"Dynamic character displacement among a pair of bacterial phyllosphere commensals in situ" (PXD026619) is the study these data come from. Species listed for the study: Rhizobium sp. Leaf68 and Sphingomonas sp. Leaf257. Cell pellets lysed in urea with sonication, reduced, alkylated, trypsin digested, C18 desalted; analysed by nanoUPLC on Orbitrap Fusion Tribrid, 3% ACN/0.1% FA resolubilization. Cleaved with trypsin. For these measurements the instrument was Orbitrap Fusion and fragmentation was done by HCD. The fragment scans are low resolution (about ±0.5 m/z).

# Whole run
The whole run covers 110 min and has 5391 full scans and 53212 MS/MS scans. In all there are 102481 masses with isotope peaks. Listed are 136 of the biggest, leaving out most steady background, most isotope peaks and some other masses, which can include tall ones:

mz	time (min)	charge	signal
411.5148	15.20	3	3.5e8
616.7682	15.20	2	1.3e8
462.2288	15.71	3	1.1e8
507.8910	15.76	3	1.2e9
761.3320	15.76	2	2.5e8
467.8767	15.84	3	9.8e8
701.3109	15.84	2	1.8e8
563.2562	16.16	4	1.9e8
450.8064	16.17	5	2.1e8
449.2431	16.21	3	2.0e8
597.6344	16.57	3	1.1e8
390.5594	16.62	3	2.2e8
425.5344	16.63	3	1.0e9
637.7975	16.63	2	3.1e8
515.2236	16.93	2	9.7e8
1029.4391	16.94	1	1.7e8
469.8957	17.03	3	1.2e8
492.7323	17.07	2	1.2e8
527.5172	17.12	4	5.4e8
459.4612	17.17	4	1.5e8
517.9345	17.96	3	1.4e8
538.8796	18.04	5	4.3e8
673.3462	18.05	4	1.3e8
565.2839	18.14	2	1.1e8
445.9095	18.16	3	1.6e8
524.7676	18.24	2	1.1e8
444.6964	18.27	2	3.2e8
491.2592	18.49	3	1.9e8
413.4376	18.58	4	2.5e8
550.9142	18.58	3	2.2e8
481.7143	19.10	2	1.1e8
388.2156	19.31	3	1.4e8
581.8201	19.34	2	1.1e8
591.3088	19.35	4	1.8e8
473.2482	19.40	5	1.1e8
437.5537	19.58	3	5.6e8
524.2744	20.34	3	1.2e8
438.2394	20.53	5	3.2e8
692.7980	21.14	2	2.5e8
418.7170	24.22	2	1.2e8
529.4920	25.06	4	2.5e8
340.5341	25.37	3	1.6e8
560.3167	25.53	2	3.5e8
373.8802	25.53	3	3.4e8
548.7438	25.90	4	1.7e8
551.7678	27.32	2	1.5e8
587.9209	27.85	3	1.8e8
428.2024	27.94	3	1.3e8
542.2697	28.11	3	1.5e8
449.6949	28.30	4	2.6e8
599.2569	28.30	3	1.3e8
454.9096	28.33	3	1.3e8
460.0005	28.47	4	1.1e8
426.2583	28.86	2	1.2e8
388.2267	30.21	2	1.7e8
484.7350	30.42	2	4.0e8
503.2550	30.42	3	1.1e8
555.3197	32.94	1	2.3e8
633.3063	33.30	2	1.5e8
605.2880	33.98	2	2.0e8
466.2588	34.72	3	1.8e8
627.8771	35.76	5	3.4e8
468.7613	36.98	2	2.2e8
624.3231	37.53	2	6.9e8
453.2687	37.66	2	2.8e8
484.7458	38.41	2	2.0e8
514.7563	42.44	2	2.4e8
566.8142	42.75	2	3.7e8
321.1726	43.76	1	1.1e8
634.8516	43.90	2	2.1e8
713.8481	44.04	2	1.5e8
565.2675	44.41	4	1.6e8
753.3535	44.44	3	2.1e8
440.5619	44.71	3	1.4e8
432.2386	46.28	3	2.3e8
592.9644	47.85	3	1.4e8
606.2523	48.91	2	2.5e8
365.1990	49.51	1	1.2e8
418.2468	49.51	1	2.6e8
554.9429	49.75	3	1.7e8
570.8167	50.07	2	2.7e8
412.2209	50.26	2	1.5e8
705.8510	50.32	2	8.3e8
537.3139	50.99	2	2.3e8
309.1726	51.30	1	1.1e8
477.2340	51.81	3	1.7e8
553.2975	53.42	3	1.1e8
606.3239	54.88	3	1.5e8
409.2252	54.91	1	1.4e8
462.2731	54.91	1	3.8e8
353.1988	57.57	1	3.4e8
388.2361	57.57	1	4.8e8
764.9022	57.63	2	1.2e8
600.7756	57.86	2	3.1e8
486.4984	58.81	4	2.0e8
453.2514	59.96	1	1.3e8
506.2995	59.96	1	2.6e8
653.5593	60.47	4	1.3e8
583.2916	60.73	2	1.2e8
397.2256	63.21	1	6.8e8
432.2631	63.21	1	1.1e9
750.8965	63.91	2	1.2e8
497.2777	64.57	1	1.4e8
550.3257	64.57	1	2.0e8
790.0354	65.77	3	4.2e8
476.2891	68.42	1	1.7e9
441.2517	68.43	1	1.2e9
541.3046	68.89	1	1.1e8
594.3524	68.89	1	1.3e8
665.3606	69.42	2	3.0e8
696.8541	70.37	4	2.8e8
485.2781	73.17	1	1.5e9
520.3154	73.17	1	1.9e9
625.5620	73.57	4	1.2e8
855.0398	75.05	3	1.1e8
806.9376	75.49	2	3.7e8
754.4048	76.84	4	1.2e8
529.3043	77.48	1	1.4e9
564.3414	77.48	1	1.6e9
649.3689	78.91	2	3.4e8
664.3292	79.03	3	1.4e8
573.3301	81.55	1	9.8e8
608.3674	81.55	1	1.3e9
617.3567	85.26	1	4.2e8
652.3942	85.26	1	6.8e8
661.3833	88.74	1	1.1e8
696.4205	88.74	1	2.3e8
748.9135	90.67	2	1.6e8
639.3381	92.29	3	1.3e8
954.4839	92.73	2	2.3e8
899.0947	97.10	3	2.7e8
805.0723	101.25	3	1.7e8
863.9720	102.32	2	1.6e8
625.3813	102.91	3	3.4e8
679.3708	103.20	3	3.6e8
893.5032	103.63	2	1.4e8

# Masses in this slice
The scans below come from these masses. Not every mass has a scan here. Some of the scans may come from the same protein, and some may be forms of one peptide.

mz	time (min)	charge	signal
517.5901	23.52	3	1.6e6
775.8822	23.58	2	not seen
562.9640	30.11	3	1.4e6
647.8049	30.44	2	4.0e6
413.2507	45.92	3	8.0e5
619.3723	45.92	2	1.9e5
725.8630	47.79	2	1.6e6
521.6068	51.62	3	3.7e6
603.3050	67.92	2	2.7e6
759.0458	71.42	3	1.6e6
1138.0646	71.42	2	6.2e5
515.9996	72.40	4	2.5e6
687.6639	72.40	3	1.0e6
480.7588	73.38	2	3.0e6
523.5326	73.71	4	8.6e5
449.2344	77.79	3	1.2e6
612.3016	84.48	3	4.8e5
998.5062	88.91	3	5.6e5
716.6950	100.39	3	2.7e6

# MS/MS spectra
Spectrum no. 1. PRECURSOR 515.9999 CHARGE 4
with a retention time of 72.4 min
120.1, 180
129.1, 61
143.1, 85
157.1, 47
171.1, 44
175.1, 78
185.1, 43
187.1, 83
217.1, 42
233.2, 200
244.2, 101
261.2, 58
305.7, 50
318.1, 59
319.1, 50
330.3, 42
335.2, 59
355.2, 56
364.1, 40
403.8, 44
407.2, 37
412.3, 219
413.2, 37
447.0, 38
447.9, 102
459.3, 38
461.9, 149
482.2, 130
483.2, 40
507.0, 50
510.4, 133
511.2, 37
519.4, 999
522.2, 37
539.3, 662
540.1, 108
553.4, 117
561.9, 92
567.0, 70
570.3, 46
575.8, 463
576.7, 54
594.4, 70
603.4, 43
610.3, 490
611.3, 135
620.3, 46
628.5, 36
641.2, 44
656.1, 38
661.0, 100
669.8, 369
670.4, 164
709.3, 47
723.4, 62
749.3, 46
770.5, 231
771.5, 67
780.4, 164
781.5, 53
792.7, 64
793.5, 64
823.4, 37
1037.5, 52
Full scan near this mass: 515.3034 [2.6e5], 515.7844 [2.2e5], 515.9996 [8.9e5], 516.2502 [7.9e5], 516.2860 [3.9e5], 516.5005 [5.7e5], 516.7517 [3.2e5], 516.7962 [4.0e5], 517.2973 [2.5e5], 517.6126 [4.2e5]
Interpreted peaks:
- y1 +R, 175.1
- y2 +C[Carbamidomethyl], 335.2
- y3 +F, 482.2
- y4 +G, 539.3
- y5 +A, 610.3
- y5++, 305.7
- y6 +L, 723.4
- y7 +G, 780.4
- y10++ +DLM, 570.3
- b6, 709.3
- b6++, 355.2
- b7 +N, 823.4
- b7++, 412.3
- b8++ +V, 461.9
- b9 +D, 1037.5
- b9++, 519.4
- b10++ +L, 575.8
- b11++ +M, 641.2
- b12++ +G, 669.8
- y1-H2O, 157.1
- y2-NH3, 318.1
- y4-NH3, 522.2
- b12-H2O++, 661.0
- b9-H2O++ or b4, 510.4
- immonium F, 120.1
- y3 13C, 483.2
- y4 13C, 540.1
- y5 13C, 611.3
First choice: HRTDAQNVDLMGLAGFC[Carbamidomethyl]R, firm
Protein: DUF1244 domain-containing protein (N4G62_02865, A0ABU5LLZ7, Sphingomonas sanguinis)

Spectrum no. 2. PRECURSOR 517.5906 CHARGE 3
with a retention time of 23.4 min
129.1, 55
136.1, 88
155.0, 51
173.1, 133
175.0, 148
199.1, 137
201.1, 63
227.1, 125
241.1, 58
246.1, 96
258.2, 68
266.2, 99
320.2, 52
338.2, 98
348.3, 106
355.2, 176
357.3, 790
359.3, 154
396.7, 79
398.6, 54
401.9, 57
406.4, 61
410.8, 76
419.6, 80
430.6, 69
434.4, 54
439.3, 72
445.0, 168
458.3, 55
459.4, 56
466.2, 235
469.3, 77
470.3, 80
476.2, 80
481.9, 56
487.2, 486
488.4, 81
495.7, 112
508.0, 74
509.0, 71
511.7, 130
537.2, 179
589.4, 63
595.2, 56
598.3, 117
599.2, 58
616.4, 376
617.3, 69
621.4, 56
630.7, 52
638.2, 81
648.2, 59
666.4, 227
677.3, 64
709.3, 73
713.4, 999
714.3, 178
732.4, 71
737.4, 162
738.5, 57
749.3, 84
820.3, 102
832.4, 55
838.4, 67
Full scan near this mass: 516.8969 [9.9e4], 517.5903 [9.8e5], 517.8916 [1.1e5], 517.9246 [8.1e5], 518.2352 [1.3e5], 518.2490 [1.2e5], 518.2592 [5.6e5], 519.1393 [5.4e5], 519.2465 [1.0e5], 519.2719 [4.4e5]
Interpreted peaks:
- y1 +R, 175.0
- y2 +A, 246.1
- y3 +L, 359.3
- y4 +Q, 487.2
- y5 +E, 616.4
- y6 +P, 713.4
- y6++, 357.3
- y9++ +EAT, 508.0
- b2 +AE, 201.1
- b3 +H, 338.2
- b4 +Q, 466.2
- b5 +A, 537.2
- b6 +E, 666.4
- b7 +A, 737.4
- b8 +T, 838.4
- b8++, 419.6
- y4-H2O, 469.3
- y4-NH3, 470.3
- b3-H2O, 320.2
- b8-H2O, 820.3
- a2, 173.1
- y5-H2O or y11-H2O++, 598.3
- prec-H2O+++, 511.7
- y4 13C, 488.4
- y5 13C, 617.3
- y6 13C, 714.3
- b7 13C, 738.5
First choice: AEHQAEATPEQLAR, firm
Protein: DUF1244 domain-containing protein (N4G62_02865, A0ABU5LLZ7, Sphingomonas sanguinis)

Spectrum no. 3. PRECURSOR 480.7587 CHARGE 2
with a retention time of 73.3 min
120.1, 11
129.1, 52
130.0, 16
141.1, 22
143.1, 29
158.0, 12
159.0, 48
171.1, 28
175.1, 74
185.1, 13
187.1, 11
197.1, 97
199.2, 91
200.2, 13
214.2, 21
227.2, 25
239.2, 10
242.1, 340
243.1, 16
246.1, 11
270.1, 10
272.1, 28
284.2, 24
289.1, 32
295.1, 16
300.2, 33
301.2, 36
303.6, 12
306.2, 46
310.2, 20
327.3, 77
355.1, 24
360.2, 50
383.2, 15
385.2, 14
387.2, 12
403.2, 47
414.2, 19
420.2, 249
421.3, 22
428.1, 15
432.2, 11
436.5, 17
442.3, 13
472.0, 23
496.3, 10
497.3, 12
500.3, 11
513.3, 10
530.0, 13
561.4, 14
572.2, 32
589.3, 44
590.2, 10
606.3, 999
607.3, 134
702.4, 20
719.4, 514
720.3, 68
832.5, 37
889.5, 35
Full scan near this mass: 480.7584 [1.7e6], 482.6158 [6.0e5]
Interpreted peaks:
- y1 +R, 175.1
- y2 +M, 306.2
- y3 +N, 420.2
- y4 +W, 606.3
- y5 +L, 719.4
- y5++, 360.2
- y6 +L, 832.5
- y7 +G, 889.5
- b2 +AG, 129.1
- b3 +L, 242.1
- y2-NH3, 289.1
- y3-NH3, 403.2
- y4-NH3, 589.3
- a3, 214.2
- a4, 327.3
- immonium W, 159.0
- y3 13C, 421.3
- y4-NH3 13C, 590.2
- y4 13C, 607.3
- y5 13C, 720.3
First choice: AGLLWNMR, firm
Protein: Uncharacterized protein (N4G62_16000, A0ABU5LUC1, Sphingomonas sanguinis)

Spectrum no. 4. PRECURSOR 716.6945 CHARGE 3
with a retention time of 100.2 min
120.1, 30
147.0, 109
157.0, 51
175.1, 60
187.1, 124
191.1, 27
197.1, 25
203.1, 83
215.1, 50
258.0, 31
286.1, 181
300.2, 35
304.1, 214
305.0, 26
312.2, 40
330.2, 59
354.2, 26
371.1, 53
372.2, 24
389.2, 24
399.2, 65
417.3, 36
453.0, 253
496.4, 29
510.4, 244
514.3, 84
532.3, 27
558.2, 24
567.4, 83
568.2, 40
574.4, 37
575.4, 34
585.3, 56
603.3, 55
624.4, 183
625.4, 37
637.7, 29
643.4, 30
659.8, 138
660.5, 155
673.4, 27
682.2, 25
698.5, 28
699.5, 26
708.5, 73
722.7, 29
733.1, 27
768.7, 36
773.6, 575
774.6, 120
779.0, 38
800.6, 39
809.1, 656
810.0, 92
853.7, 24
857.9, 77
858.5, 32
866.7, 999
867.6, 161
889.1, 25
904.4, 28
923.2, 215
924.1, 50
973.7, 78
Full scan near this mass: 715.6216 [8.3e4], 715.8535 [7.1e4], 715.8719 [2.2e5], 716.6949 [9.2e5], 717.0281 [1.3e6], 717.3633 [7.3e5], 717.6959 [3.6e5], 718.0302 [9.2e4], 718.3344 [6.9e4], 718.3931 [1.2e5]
Interpreted peaks:
- y9, 904.4
- y9++, 453.0
- y10++ +D, 510.4
- y12++ +ID, 624.4
- y13++ +A, 659.8
- y15++ +LN, 773.6
- y16++ +A, 809.1
- y17++ +D, 866.7
- y18++ +L, 923.2
- y19++ +T, 973.7
- b2 +SD, 203.1
- b3 +T, 304.1
- b3-H2O, 286.1
- b4-H2O, 399.2
- b5-H2O, 514.3
- b6-H2O, 585.3
- immonium F, 120.1
First choice: SDTLDALNAIDDAAAAAAFRR, firm
Protein: DUF1244 domain-containing protein (N4G62_02865, A0ABU5LLZ7, Sphingomonas sanguinis)

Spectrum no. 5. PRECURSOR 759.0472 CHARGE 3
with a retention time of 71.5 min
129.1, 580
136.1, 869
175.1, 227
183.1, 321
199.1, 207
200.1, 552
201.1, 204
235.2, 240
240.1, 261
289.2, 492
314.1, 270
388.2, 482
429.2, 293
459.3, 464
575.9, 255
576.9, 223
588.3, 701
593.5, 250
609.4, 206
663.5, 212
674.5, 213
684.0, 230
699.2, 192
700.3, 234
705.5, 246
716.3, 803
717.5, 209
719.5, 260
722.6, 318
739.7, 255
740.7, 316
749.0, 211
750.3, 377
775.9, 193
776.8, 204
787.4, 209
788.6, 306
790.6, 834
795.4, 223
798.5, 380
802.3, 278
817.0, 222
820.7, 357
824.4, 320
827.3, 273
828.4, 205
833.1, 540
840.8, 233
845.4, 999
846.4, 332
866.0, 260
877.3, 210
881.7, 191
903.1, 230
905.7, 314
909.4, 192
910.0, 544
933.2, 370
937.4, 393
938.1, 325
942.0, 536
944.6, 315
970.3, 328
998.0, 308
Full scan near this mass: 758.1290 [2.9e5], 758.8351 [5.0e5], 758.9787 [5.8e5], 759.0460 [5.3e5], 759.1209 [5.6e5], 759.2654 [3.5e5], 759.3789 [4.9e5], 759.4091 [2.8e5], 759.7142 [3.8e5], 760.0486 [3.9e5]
Interpreted peaks:
- y1 +R, 175.1
- y2 +N, 289.2
- y3 +V, 388.2
- y4 +A, 459.3
- y5 +E, 588.3
- y6 +Q, 716.3
- y7 +E, 845.4
- b3 +LLS, 314.1
- b11-H2O++, 575.9
- a2, 199.1
- y8 or b17++, 944.6
- immonium Y, 136.1
- y6 13C, 717.5
- y7 13C, 846.4
First choice: LLSLNQAPDTDYVEQEAVNR, firm
Protein: Putative pyruvate, phosphate dikinase regulatory protein (N4G62_10650, A0ABU5LRW7, Sphingomonas sanguinis)

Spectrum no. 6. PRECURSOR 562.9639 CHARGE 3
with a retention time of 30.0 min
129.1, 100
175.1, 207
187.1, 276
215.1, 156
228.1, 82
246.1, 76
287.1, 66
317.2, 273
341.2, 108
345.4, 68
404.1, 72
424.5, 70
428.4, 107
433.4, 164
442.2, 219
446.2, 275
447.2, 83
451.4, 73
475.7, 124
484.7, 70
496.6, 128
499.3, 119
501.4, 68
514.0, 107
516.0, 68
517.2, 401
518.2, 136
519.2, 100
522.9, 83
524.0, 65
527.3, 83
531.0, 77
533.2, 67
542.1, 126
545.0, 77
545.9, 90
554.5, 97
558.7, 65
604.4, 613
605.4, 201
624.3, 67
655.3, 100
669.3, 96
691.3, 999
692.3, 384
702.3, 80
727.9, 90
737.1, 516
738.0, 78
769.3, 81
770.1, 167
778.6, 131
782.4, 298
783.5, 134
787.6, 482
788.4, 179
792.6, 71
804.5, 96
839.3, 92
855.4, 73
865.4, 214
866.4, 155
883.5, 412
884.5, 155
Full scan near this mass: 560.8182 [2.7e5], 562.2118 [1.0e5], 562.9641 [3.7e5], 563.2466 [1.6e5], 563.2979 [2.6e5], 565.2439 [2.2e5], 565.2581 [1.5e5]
Interpreted peaks:
- y1 +R, 175.1
- y2 +A, 246.1
- y3 +A, 317.2
- y4 +E, 446.2
- y5 +A, 517.2
- y6 +S, 604.4
- y7 +S, 691.3
- y8 +L, 804.5
- y15++, 737.1
- y16++ +T, 787.6
- b2 +IT, 215.1
- b8, 782.4
- b9 +T, 883.5
- y2-H2O, 228.1
- y16-H2O++, 778.6
- b9-H2O, 865.4
- b9-H2O++, 433.4
- a2, 187.1
- b4 or b9++, 442.2
- y4 13C, 447.2
- y5 13C, 518.2
- y6 13C, 605.4
- y7 13C, 692.3
- b8 13C, 783.5
- b9 13C, 884.5
First choice: ITARPGGETLSSAEAAR, firm
Protein: Exodeoxyribonuclease 7 large subunit (xseA, A0ABU5LV44, Sphingomonas sanguinis)

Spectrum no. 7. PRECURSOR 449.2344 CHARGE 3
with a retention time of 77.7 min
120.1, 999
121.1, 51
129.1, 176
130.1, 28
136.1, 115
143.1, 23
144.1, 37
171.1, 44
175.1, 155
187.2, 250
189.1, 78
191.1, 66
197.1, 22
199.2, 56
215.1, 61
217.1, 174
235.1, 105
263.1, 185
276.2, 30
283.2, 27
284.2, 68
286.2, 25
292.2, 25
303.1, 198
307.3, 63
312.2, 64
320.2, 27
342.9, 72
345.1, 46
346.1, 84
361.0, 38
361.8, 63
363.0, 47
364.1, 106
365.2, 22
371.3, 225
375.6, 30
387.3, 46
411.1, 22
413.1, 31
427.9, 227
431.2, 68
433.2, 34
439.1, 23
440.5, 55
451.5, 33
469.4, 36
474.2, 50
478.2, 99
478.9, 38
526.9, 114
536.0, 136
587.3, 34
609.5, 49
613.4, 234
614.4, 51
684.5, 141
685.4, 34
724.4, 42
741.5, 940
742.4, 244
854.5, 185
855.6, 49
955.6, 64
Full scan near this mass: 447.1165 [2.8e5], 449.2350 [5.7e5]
Interpreted peaks:
- y1 +R, 175.1
- y4 +YFK, 613.4
- y4++, 307.3
- y5 +A, 684.5
- y6 +G, 741.5
- y6++, 371.3
- y7 +L, 854.5
- y7++, 427.9
- y8 +T, 955.6
- y8++, 478.2
- y9++ +D, 536.0
- y10++ +F, 609.5
- b2 +GA, 129.1
- b3 +F, 276.2
- y6-NH3, 724.4
- y9-H2O++, 526.9
- b5-H2O, 474.2
- b6-H2O, 587.3
- b6++ or y2, 303.1
- immonium F, 120.1
- immonium Y, 136.1
- y4 13C, 614.4
- y5 13C, 685.4
- y6 13C, 742.4
- y7 13C, 855.6
First choice: GAFDTLGAYFKR, firm
Protein: Uncharacterized protein (N4G62_16000, A0ABU5LUC1, Sphingomonas sanguinis)

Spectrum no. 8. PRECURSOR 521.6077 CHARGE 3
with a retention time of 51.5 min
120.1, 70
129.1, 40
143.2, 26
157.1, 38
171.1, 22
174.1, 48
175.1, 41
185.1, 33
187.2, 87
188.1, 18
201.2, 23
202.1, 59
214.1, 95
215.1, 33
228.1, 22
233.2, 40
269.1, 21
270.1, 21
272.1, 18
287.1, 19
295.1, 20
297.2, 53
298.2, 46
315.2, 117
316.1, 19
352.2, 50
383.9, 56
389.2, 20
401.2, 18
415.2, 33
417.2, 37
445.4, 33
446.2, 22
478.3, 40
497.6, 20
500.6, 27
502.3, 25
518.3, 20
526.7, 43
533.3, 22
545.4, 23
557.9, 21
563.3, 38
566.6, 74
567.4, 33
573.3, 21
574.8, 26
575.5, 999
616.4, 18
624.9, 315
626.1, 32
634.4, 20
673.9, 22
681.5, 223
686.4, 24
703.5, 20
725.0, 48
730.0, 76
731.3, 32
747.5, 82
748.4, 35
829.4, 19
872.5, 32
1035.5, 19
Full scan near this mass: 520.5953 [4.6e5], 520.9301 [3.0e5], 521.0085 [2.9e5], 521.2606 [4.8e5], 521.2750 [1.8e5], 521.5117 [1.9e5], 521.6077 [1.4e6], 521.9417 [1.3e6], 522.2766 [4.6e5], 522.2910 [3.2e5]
Interpreted peaks:
- y7++, 445.4
- y8++ +Y, 526.7
- y10++ +VP, 624.9
- y11++ +L, 681.5
- y12++ +S, 725.0
- b2 +NS, 202.1
- b3 +L, 315.2
- y1-H2O, 157.1
- b2-NH3, 185.1
- a2, 174.1
- y4 or y9++, 575.5
- immonium F, 120.1
First choice: NSLVPYGEQRFPR, firm
Protein: Uncharacterized protein (N4G62_16000, A0ABU5LUC1, Sphingomonas sanguinis)

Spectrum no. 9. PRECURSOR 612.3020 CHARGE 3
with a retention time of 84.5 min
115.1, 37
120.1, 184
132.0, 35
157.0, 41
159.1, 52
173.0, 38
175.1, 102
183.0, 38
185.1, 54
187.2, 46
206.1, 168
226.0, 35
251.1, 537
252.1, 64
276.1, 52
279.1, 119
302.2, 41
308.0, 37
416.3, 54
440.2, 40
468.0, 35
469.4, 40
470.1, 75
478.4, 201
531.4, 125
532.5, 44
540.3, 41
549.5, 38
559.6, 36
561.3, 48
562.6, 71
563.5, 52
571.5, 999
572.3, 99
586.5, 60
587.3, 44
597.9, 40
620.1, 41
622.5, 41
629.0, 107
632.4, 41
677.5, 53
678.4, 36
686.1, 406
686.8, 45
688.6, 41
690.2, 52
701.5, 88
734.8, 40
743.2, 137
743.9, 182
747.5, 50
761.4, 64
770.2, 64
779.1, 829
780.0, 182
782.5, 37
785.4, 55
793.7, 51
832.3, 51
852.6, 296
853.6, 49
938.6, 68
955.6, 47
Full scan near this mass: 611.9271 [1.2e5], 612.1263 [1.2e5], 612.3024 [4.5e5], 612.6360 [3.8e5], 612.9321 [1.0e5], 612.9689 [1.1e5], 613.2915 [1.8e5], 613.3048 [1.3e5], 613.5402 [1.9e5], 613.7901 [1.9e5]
Interpreted peaks:
- y1 +R, 175.1
- y4 +VTR, 531.4
- y8, 955.6
- y8++, 478.4
- y9++ +W, 571.5
- y10++ +D, 629.0
- y11++ +N, 686.1
- y12++ +D, 743.2
- y13++ +A, 779.1
- y14++ +F, 852.6
- b2 +MF, 279.1
- b5-H2O, 561.3
- a2, 251.1
- immonium F, 120.1
- immonium W, 159.1
- y4 13C, 532.5
First choice: MFADNDWPVIDVTRR, firm
Protein: Putative pyruvate, phosphate dikinase regulatory protein (N4G62_10650, A0ABU5LRW7, Sphingomonas sanguinis)

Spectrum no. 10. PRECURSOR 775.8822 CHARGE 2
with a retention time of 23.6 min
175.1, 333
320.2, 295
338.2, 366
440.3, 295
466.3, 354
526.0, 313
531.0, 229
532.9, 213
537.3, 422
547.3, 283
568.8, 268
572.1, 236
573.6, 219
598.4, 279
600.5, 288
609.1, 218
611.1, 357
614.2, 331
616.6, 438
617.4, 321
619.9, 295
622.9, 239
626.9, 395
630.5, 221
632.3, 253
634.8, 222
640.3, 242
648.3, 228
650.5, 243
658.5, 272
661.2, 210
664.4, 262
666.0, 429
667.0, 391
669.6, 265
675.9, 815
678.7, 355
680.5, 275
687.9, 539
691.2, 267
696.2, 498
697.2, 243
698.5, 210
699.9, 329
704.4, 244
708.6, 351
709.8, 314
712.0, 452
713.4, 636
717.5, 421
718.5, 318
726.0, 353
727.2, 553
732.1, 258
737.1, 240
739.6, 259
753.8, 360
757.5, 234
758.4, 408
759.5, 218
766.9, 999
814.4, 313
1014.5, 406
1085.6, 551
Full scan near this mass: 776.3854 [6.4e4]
Same neutral mass as scan 2, at another charge and at about the same time. Shared peaks include that scan's b3, b4, b5, y1 and y6.
Interpreted peaks:
- y1 +R, 175.1
- y6, 713.4
- y7 +T, 814.4
- y9 +EA, 1014.5
- y10 +A, 1085.6
- y12++ +HQ, 675.9
- b3 +AEH, 338.2
- b4 +Q, 466.3
- b5 +A, 537.3
- b10++, 532.9
- b3-H2O, 320.2
- b6-H2O, 648.3
- y5-H2O or y11-H2O++, 598.4
- prec-H2O++, 766.9
First choice: AEHQAEATPEQLAR, firm
Protein: DUF1244 domain-containing protein (N4G62_02865, A0ABU5LLZ7, Sphingomonas sanguinis)

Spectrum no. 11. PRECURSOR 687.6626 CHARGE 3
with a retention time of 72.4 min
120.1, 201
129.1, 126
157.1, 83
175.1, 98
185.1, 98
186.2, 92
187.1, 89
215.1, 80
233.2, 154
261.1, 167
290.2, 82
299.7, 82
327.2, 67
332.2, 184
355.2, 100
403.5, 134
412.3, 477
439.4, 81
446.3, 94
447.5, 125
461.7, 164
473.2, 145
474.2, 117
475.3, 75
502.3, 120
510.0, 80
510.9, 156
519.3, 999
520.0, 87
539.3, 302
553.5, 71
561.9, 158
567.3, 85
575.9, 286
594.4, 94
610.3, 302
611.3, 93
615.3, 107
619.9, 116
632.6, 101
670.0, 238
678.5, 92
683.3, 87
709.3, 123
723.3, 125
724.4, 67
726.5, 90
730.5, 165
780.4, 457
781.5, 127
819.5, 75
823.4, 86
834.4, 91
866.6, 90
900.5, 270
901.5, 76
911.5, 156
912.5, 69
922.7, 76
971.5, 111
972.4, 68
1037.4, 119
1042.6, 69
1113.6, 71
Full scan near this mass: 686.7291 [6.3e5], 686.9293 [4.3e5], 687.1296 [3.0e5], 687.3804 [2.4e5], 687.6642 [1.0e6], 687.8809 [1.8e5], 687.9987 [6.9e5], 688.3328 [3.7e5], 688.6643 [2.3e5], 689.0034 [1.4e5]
The same neutral mass as scan 1, in a different charge state and at about the same time. The peaks in common include that scan's b9++, b10++, b12++, y1, y4, y5, y6 and y7.
Interpreted peaks:
- y1 +R, 175.1
- y4 +GFC[Carbamidomethyl], 539.3
- y5 +A, 610.3
- y6 +L, 723.3
- y7 +G, 780.4
- y8 +M, 911.5
- y11++ +VDL, 619.9
- b6, 709.3
- b6++, 355.2
- b7 +N, 823.4
- b7++, 412.3
- b8 +V, 922.7
- b8++, 461.7
- b9 +D, 1037.4
- b9++, 519.3
- b10++ +L, 575.9
- b12++ +MG, 670.0
- b13++ +L, 726.5
- y1-H2O, 157.1
- immonium F, 120.1
- y5 13C, 611.3
- y6 13C, 724.4
- y7 13C, 781.5
- y8 13C, 912.5
First choice: HRTDAQNVDLMGLAGFC[Carbamidomethyl]R, firm
Protein: DUF1244 domain-containing protein (N4G62_02865, A0ABU5LLZ7, Sphingomonas sanguinis)

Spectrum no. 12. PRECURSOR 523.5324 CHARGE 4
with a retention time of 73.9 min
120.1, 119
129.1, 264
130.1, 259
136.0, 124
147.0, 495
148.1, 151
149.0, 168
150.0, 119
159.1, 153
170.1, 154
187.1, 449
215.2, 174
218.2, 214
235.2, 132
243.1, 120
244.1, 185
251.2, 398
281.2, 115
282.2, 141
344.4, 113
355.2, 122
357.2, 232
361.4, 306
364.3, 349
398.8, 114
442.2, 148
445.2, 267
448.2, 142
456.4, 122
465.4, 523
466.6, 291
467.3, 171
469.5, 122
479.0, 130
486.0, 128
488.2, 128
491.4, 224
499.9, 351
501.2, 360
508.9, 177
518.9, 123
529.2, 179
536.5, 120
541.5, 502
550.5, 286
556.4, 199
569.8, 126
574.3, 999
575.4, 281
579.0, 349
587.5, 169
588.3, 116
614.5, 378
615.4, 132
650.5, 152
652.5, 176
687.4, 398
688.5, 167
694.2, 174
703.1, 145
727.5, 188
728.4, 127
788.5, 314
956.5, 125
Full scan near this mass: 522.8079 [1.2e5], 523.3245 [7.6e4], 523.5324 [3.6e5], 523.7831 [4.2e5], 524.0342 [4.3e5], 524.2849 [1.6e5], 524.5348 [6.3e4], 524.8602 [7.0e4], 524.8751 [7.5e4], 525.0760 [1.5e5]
Interpreted peaks:
- y1 +K, 147.0
- y2 +A, 218.2
- y4 +NI, 445.2
- y5 +E, 574.3
- y6 +L, 687.4
- y6++, 344.4
- y7 +T, 788.5
- b2 +LH, 251.2
- b3 +L, 364.3
- b4 +H, 501.2
- b6 +LL, 727.5
- b8++ +SD, 465.4
- b9++ +S, 508.9
- b12++ +TGE, 652.5
- b13++ +T, 703.1
- y1-H2O, 129.1
- y5-H2O, 556.4
- b9-H2O++, 499.9
- b11-H2O++, 579.0
- b5 or y17+++, 614.5
- y5 13C, 575.4
- y6 13C, 688.5
First choice: LHLHLLSDSTGETLENIAK, firm
Protein: Putative pyruvate, phosphate dikinase regulatory protein (N4G62_10650, A0ABU5LRW7, Sphingomonas sanguinis)

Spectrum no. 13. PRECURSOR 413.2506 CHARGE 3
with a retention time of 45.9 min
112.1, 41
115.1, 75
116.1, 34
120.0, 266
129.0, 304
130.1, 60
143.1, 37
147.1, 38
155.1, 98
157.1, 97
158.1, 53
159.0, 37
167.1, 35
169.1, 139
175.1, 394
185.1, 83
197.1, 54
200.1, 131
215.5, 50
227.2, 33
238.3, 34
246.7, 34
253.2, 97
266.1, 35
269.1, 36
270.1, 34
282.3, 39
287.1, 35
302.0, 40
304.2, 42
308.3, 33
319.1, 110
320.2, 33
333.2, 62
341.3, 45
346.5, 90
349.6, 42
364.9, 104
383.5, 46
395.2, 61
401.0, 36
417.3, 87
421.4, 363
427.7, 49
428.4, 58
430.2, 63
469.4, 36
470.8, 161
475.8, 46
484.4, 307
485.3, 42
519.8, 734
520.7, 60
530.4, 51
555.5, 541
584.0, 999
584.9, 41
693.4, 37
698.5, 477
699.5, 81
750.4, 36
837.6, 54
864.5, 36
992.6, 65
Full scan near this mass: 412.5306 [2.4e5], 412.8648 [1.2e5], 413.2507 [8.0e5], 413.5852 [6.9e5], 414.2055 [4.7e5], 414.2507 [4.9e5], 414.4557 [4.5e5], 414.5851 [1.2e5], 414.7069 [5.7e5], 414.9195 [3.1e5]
Interpreted peaks:
- y1 +R, 175.1
- y2 +E, 304.2
- y3 +L, 417.3
- y4 +I, 530.4
- y6 +PA, 698.5
- y6++, 349.6
- y7++ +R, 427.7
- y8++ +L, 484.4
- y9++ +A, 519.8
- y10++ +A, 555.5
- y11++ +G, 584.0
- b2 +AG, 129.0
- b3 +A, 200.1
- b7++, 319.1
- y1-H2O, 157.1
- b4-H2O, 253.2
- y10-H2O+++ or y10-NH3+++, 364.9
- y6 13C, 699.5
First choice: AGAALRPAILER, firm
Protein: Exodeoxyribonuclease 7 large subunit (xseA, A0ABU5LV44, Sphingomonas sanguinis)

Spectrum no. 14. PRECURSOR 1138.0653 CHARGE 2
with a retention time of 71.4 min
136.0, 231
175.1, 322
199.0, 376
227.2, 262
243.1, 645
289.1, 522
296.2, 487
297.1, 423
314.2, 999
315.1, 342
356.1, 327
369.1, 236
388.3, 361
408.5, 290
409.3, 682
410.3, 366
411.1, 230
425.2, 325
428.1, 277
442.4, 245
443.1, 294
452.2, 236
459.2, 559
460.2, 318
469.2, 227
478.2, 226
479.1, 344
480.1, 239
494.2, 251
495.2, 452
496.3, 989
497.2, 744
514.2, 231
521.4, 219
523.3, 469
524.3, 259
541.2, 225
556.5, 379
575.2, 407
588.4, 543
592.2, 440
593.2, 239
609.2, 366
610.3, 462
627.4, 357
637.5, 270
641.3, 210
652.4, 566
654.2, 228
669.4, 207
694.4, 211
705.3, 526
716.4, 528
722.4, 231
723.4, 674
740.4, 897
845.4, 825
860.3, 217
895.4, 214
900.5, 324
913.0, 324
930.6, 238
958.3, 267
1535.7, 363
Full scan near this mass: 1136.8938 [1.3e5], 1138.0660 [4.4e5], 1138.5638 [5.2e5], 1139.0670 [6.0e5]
The same neutral mass as scan 5, at another charge and at about the same time. Shared peaks include that scan's b3, y1, y2, y3, y4, y5, y6 and y7.
Interpreted peaks:
- y1 +R, 175.1
- y2 +N, 289.1
- y3 +V, 388.3
- y4 +A, 459.2
- y5 +E, 588.4
- y6 +Q, 716.4
- y7 +E, 845.4
- y13, 1535.7
- b2 +LL, 227.2
- b3 +S, 314.2
- b5 +LN, 541.2
- b6 +Q, 669.4
- b7 +A, 740.4
- b3-H2O, 296.2
- b4-H2O, 409.3
- b5-H2O, 523.3
- b6-NH3, 652.4
- b7-H2O, 722.4
- b7-NH3, 723.4
- a6, 641.3
- immonium Y, 136.0
First choice: LLSLNQAPDTDYVEQEAVNR, firm
Protein: Putative pyruvate, phosphate dikinase regulatory protein (N4G62_10650, A0ABU5LRW7, Sphingomonas sanguinis)

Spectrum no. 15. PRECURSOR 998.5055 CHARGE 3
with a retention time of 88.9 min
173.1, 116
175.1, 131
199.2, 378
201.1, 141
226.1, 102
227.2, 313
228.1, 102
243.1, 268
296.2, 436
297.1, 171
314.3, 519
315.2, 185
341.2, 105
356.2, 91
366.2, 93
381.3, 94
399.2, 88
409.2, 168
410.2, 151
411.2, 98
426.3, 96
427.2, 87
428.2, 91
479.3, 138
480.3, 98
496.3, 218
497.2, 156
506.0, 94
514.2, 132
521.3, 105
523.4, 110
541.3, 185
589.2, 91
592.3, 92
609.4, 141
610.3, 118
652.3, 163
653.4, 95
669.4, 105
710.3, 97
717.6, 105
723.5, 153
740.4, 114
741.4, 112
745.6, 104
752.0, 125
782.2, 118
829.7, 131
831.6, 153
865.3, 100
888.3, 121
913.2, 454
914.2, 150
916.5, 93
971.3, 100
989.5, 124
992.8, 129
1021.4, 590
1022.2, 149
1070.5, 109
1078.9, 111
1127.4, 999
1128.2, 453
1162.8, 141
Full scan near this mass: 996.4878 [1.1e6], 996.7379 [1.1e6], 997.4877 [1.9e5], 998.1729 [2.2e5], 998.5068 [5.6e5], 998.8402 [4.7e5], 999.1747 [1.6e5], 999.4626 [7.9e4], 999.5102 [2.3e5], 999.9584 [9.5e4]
Interpreted peaks:
- y1 +R, 175.1
- y12++, 717.6
- y13++ +E, 782.2
- y14++ +V, 831.6
- y15++ +Y, 913.2
- y17++ +TD, 1021.4
- y18++ +D, 1078.9
- y19++ +P, 1127.4
- y19+++, 752.0
- y20++ +A, 1162.8
- b2 +LL, 227.2
- b3 +S, 314.3
- b5 +LN, 541.3
- b6 +Q, 669.4
- b7 +A, 740.4
- y8-NH3, 989.5
- b3-H2O, 296.2
- b4-H2O, 409.2
- b5-H2O, 523.4
- b6-NH3, 652.3
- a2, 199.2
First choice: LLSLNQAPDTDYVEQEAVNRELTFAR selected as M+1, fair; else LLSLNQAPDTDYVEQEAVN[Deamidated]RELTFAR, speculative; else LLSLNQAPDTDYVEQ[Deamidated]EAVNRELTFAR, speculative
Protein: Putative pyruvate, phosphate dikinase regulatory protein (N4G62_10650, A0ABU5LRW7, Sphingomonas sanguinis)

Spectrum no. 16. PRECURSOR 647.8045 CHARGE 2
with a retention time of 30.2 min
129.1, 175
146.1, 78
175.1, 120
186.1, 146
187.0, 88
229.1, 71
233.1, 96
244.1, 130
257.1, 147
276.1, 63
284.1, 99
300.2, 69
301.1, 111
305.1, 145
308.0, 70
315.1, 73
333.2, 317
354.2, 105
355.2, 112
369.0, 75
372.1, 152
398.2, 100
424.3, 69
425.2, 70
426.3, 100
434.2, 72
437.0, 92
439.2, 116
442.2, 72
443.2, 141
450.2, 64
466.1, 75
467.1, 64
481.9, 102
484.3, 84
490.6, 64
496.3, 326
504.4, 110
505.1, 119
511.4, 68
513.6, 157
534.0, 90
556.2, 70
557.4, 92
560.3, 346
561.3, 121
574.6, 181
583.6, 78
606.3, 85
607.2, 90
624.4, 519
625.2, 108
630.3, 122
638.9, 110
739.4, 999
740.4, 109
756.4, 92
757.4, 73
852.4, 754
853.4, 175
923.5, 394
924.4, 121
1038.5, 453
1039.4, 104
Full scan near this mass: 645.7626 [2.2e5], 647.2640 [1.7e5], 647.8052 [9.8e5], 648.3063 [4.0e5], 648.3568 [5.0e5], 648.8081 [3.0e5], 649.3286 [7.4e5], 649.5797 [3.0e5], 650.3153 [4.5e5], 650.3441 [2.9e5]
Interpreted peaks:
- y1 +R, 175.1
- y2 +T, 276.1
- y3 +G, 333.2
- y4 +Y, 496.3
- y5 +Q, 624.4
- y6 +D, 739.4
- y7 +L, 852.4
- y8 +A, 923.5
- y9 +D, 1038.5
- b2 +AG, 129.1
- b3 +Q, 257.1
- b4 +D, 372.1
- b5 +A, 443.2
- b6 +L, 556.2
- y3-H2O, 315.1
- y5-H2O, 606.3
- y5-NH3, 607.2
- b4-H2O, 354.2
- b4-NH3, 355.2
- b5-H2O, 425.2
- b5-NH3, 426.3
- a3, 229.1
- prec-H2O++, 638.9
- y5 13C, 625.2
- y6 13C, 740.4
- y7 13C, 853.4
- y8 13C, 924.4
- y9 13C, 1039.4
First choice: AGQDALDQYGTR, firm
Protein: Uncharacterized protein (N4G62_16000, A0ABU5LUC1, Sphingomonas sanguinis)

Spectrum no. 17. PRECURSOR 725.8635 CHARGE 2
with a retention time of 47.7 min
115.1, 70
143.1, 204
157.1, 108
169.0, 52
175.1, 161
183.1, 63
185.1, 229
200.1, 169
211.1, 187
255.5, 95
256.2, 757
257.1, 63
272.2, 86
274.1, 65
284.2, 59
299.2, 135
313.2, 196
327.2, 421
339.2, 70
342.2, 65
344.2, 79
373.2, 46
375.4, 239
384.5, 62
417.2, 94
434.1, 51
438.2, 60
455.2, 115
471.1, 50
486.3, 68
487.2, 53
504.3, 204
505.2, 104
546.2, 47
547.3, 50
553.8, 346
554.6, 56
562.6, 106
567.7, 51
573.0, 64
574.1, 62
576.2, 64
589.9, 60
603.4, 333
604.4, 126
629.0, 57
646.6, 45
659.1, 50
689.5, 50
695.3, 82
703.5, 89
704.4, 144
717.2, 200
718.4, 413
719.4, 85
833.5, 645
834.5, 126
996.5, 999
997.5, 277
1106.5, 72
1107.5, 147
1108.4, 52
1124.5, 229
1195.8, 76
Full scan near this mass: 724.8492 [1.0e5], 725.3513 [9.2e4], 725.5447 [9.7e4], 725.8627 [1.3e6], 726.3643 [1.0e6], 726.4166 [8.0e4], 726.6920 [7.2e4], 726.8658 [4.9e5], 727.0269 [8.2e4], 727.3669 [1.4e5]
Interpreted peaks:
- y1 +R, 175.1
- y2 +V, 274.1
- y3 +T, 375.4
- y4 +E, 504.3
- y5 +V, 603.4
- y6 +D, 718.4
- y7 +D, 833.5
- y7++, 417.2
- y8 +Y, 996.5
- y9 +Q, 1124.5
- b2 +AA, 143.1
- b3 +L, 256.2
- b4 +A, 327.2
- b5 +Q, 455.2
- y1-H2O, 157.1
- y4-H2O, 486.3
- y9-H2O, 1106.5
- y9-NH3, 1107.5
- y9-H2O++, 553.8
- b5-NH3, 438.2
- a2, 115.1
- a4, 299.2
- prec-H2O++, 717.2
- y5 13C, 604.4
- y6 13C, 719.4
- y7 13C, 834.5
- y8 13C, 997.5
- y9-NH3 13C, 1108.4
First choice: AALAQYDDVETVR, firm
Protein: Putative pyruvate, phosphate dikinase regulatory protein (N4G62_10650, A0ABU5LRW7, Sphingomonas sanguinis)

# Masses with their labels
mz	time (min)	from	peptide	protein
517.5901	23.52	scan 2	AEHQAEATPEQLAR	DUF1244 domain-containing protein (A0ABU5LLZ7)
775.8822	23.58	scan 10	AEHQAEATPEQLAR	DUF1244 domain-containing protein (A0ABU5LLZ7)
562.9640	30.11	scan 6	ITARPGGETLSSAEAAR	xseA
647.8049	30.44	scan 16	AGQDALDQYGTR	Uncharacterized protein (A0ABU5LUC1)
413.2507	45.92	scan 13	AGAALRPAILER	xseA
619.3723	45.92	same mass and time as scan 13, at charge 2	AGAALRPAILER	xseA
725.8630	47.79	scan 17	AALAQYDDVETVR	Putative pyruvate, phosphate dikinase regulatory protein (A0ABU5LRW7)
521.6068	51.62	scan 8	NSLVPYGEQRFPR	Uncharacterized protein (A0ABU5LUC1)
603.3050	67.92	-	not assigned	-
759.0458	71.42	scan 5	LLSLNQAPDTDYVEQEAVNR	Putative pyruvate, phosphate dikinase regulatory protein (A0ABU5LRW7)
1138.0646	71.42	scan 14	LLSLNQAPDTDYVEQEAVNR	Putative pyruvate, phosphate dikinase regulatory protein (A0ABU5LRW7)
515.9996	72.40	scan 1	HRTDAQNVDLMGLAGFC[Carbamidomethyl]R	DUF1244 domain-containing protein (A0ABU5LLZ7)
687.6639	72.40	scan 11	HRTDAQNVDLMGLAGFC[Carbamidomethyl]R	DUF1244 domain-containing protein (A0ABU5LLZ7)
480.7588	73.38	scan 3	AGLLWNMR	Uncharacterized protein (A0ABU5LUC1)
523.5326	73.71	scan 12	LHLHLLSDSTGETLENIAK	Putative pyruvate, phosphate dikinase regulatory protein (A0ABU5LRW7)
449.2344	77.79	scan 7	GAFDTLGAYFKR	Uncharacterized protein (A0ABU5LUC1)
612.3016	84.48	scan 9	MFADNDWPVIDVTRR	Putative pyruvate, phosphate dikinase regulatory protein (A0ABU5LRW7)
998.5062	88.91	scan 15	LLSLNQAPDTDYVEQEAVNRELTFAR selected as M+1 (modification uncertain)	Putative pyruvate, phosphate dikinase regulatory protein (A0ABU5LRW7)
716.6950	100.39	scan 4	SDTLDALNAIDDAAAAAAFRR	DUF1244 domain-containing protein (A0ABU5LLZ7)

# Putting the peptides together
- Scans 1, 2, 4, 10 and 11: 3 peptides of DUF1244 domain-containing protein (N4G62_02865, A0ABU5LLZ7, Sphingomonas sanguinis). These scans cover residues 2-22, 29-46 and 78-91 of its 100 residues.
- Scans 3, 7, 8 and 16: 4 peptides of Uncharacterized protein (N4G62_16000, A0ABU5LUC1, Sphingomonas sanguinis). These scans cover residues 60-67, 102-113, 120-131 and 177-189 of its 235 residues.
- Scans 5, 9, 12, 14, 15 and 17: 5 peptides of Putative pyruvate, phosphate dikinase regulatory protein (N4G62_10650, A0ABU5LRW7, Sphingomonas sanguinis). These scans cover residues 5-36, 211-236 and 238-252 of its 272 residues.
- Scans 6 and 13: 2 peptides of Exodeoxyribonuclease 7 large subunit (xseA, A0ABU5LV44, Sphingomonas sanguinis). These scans cover residues 363-374 and 406-422 of its 473 residues.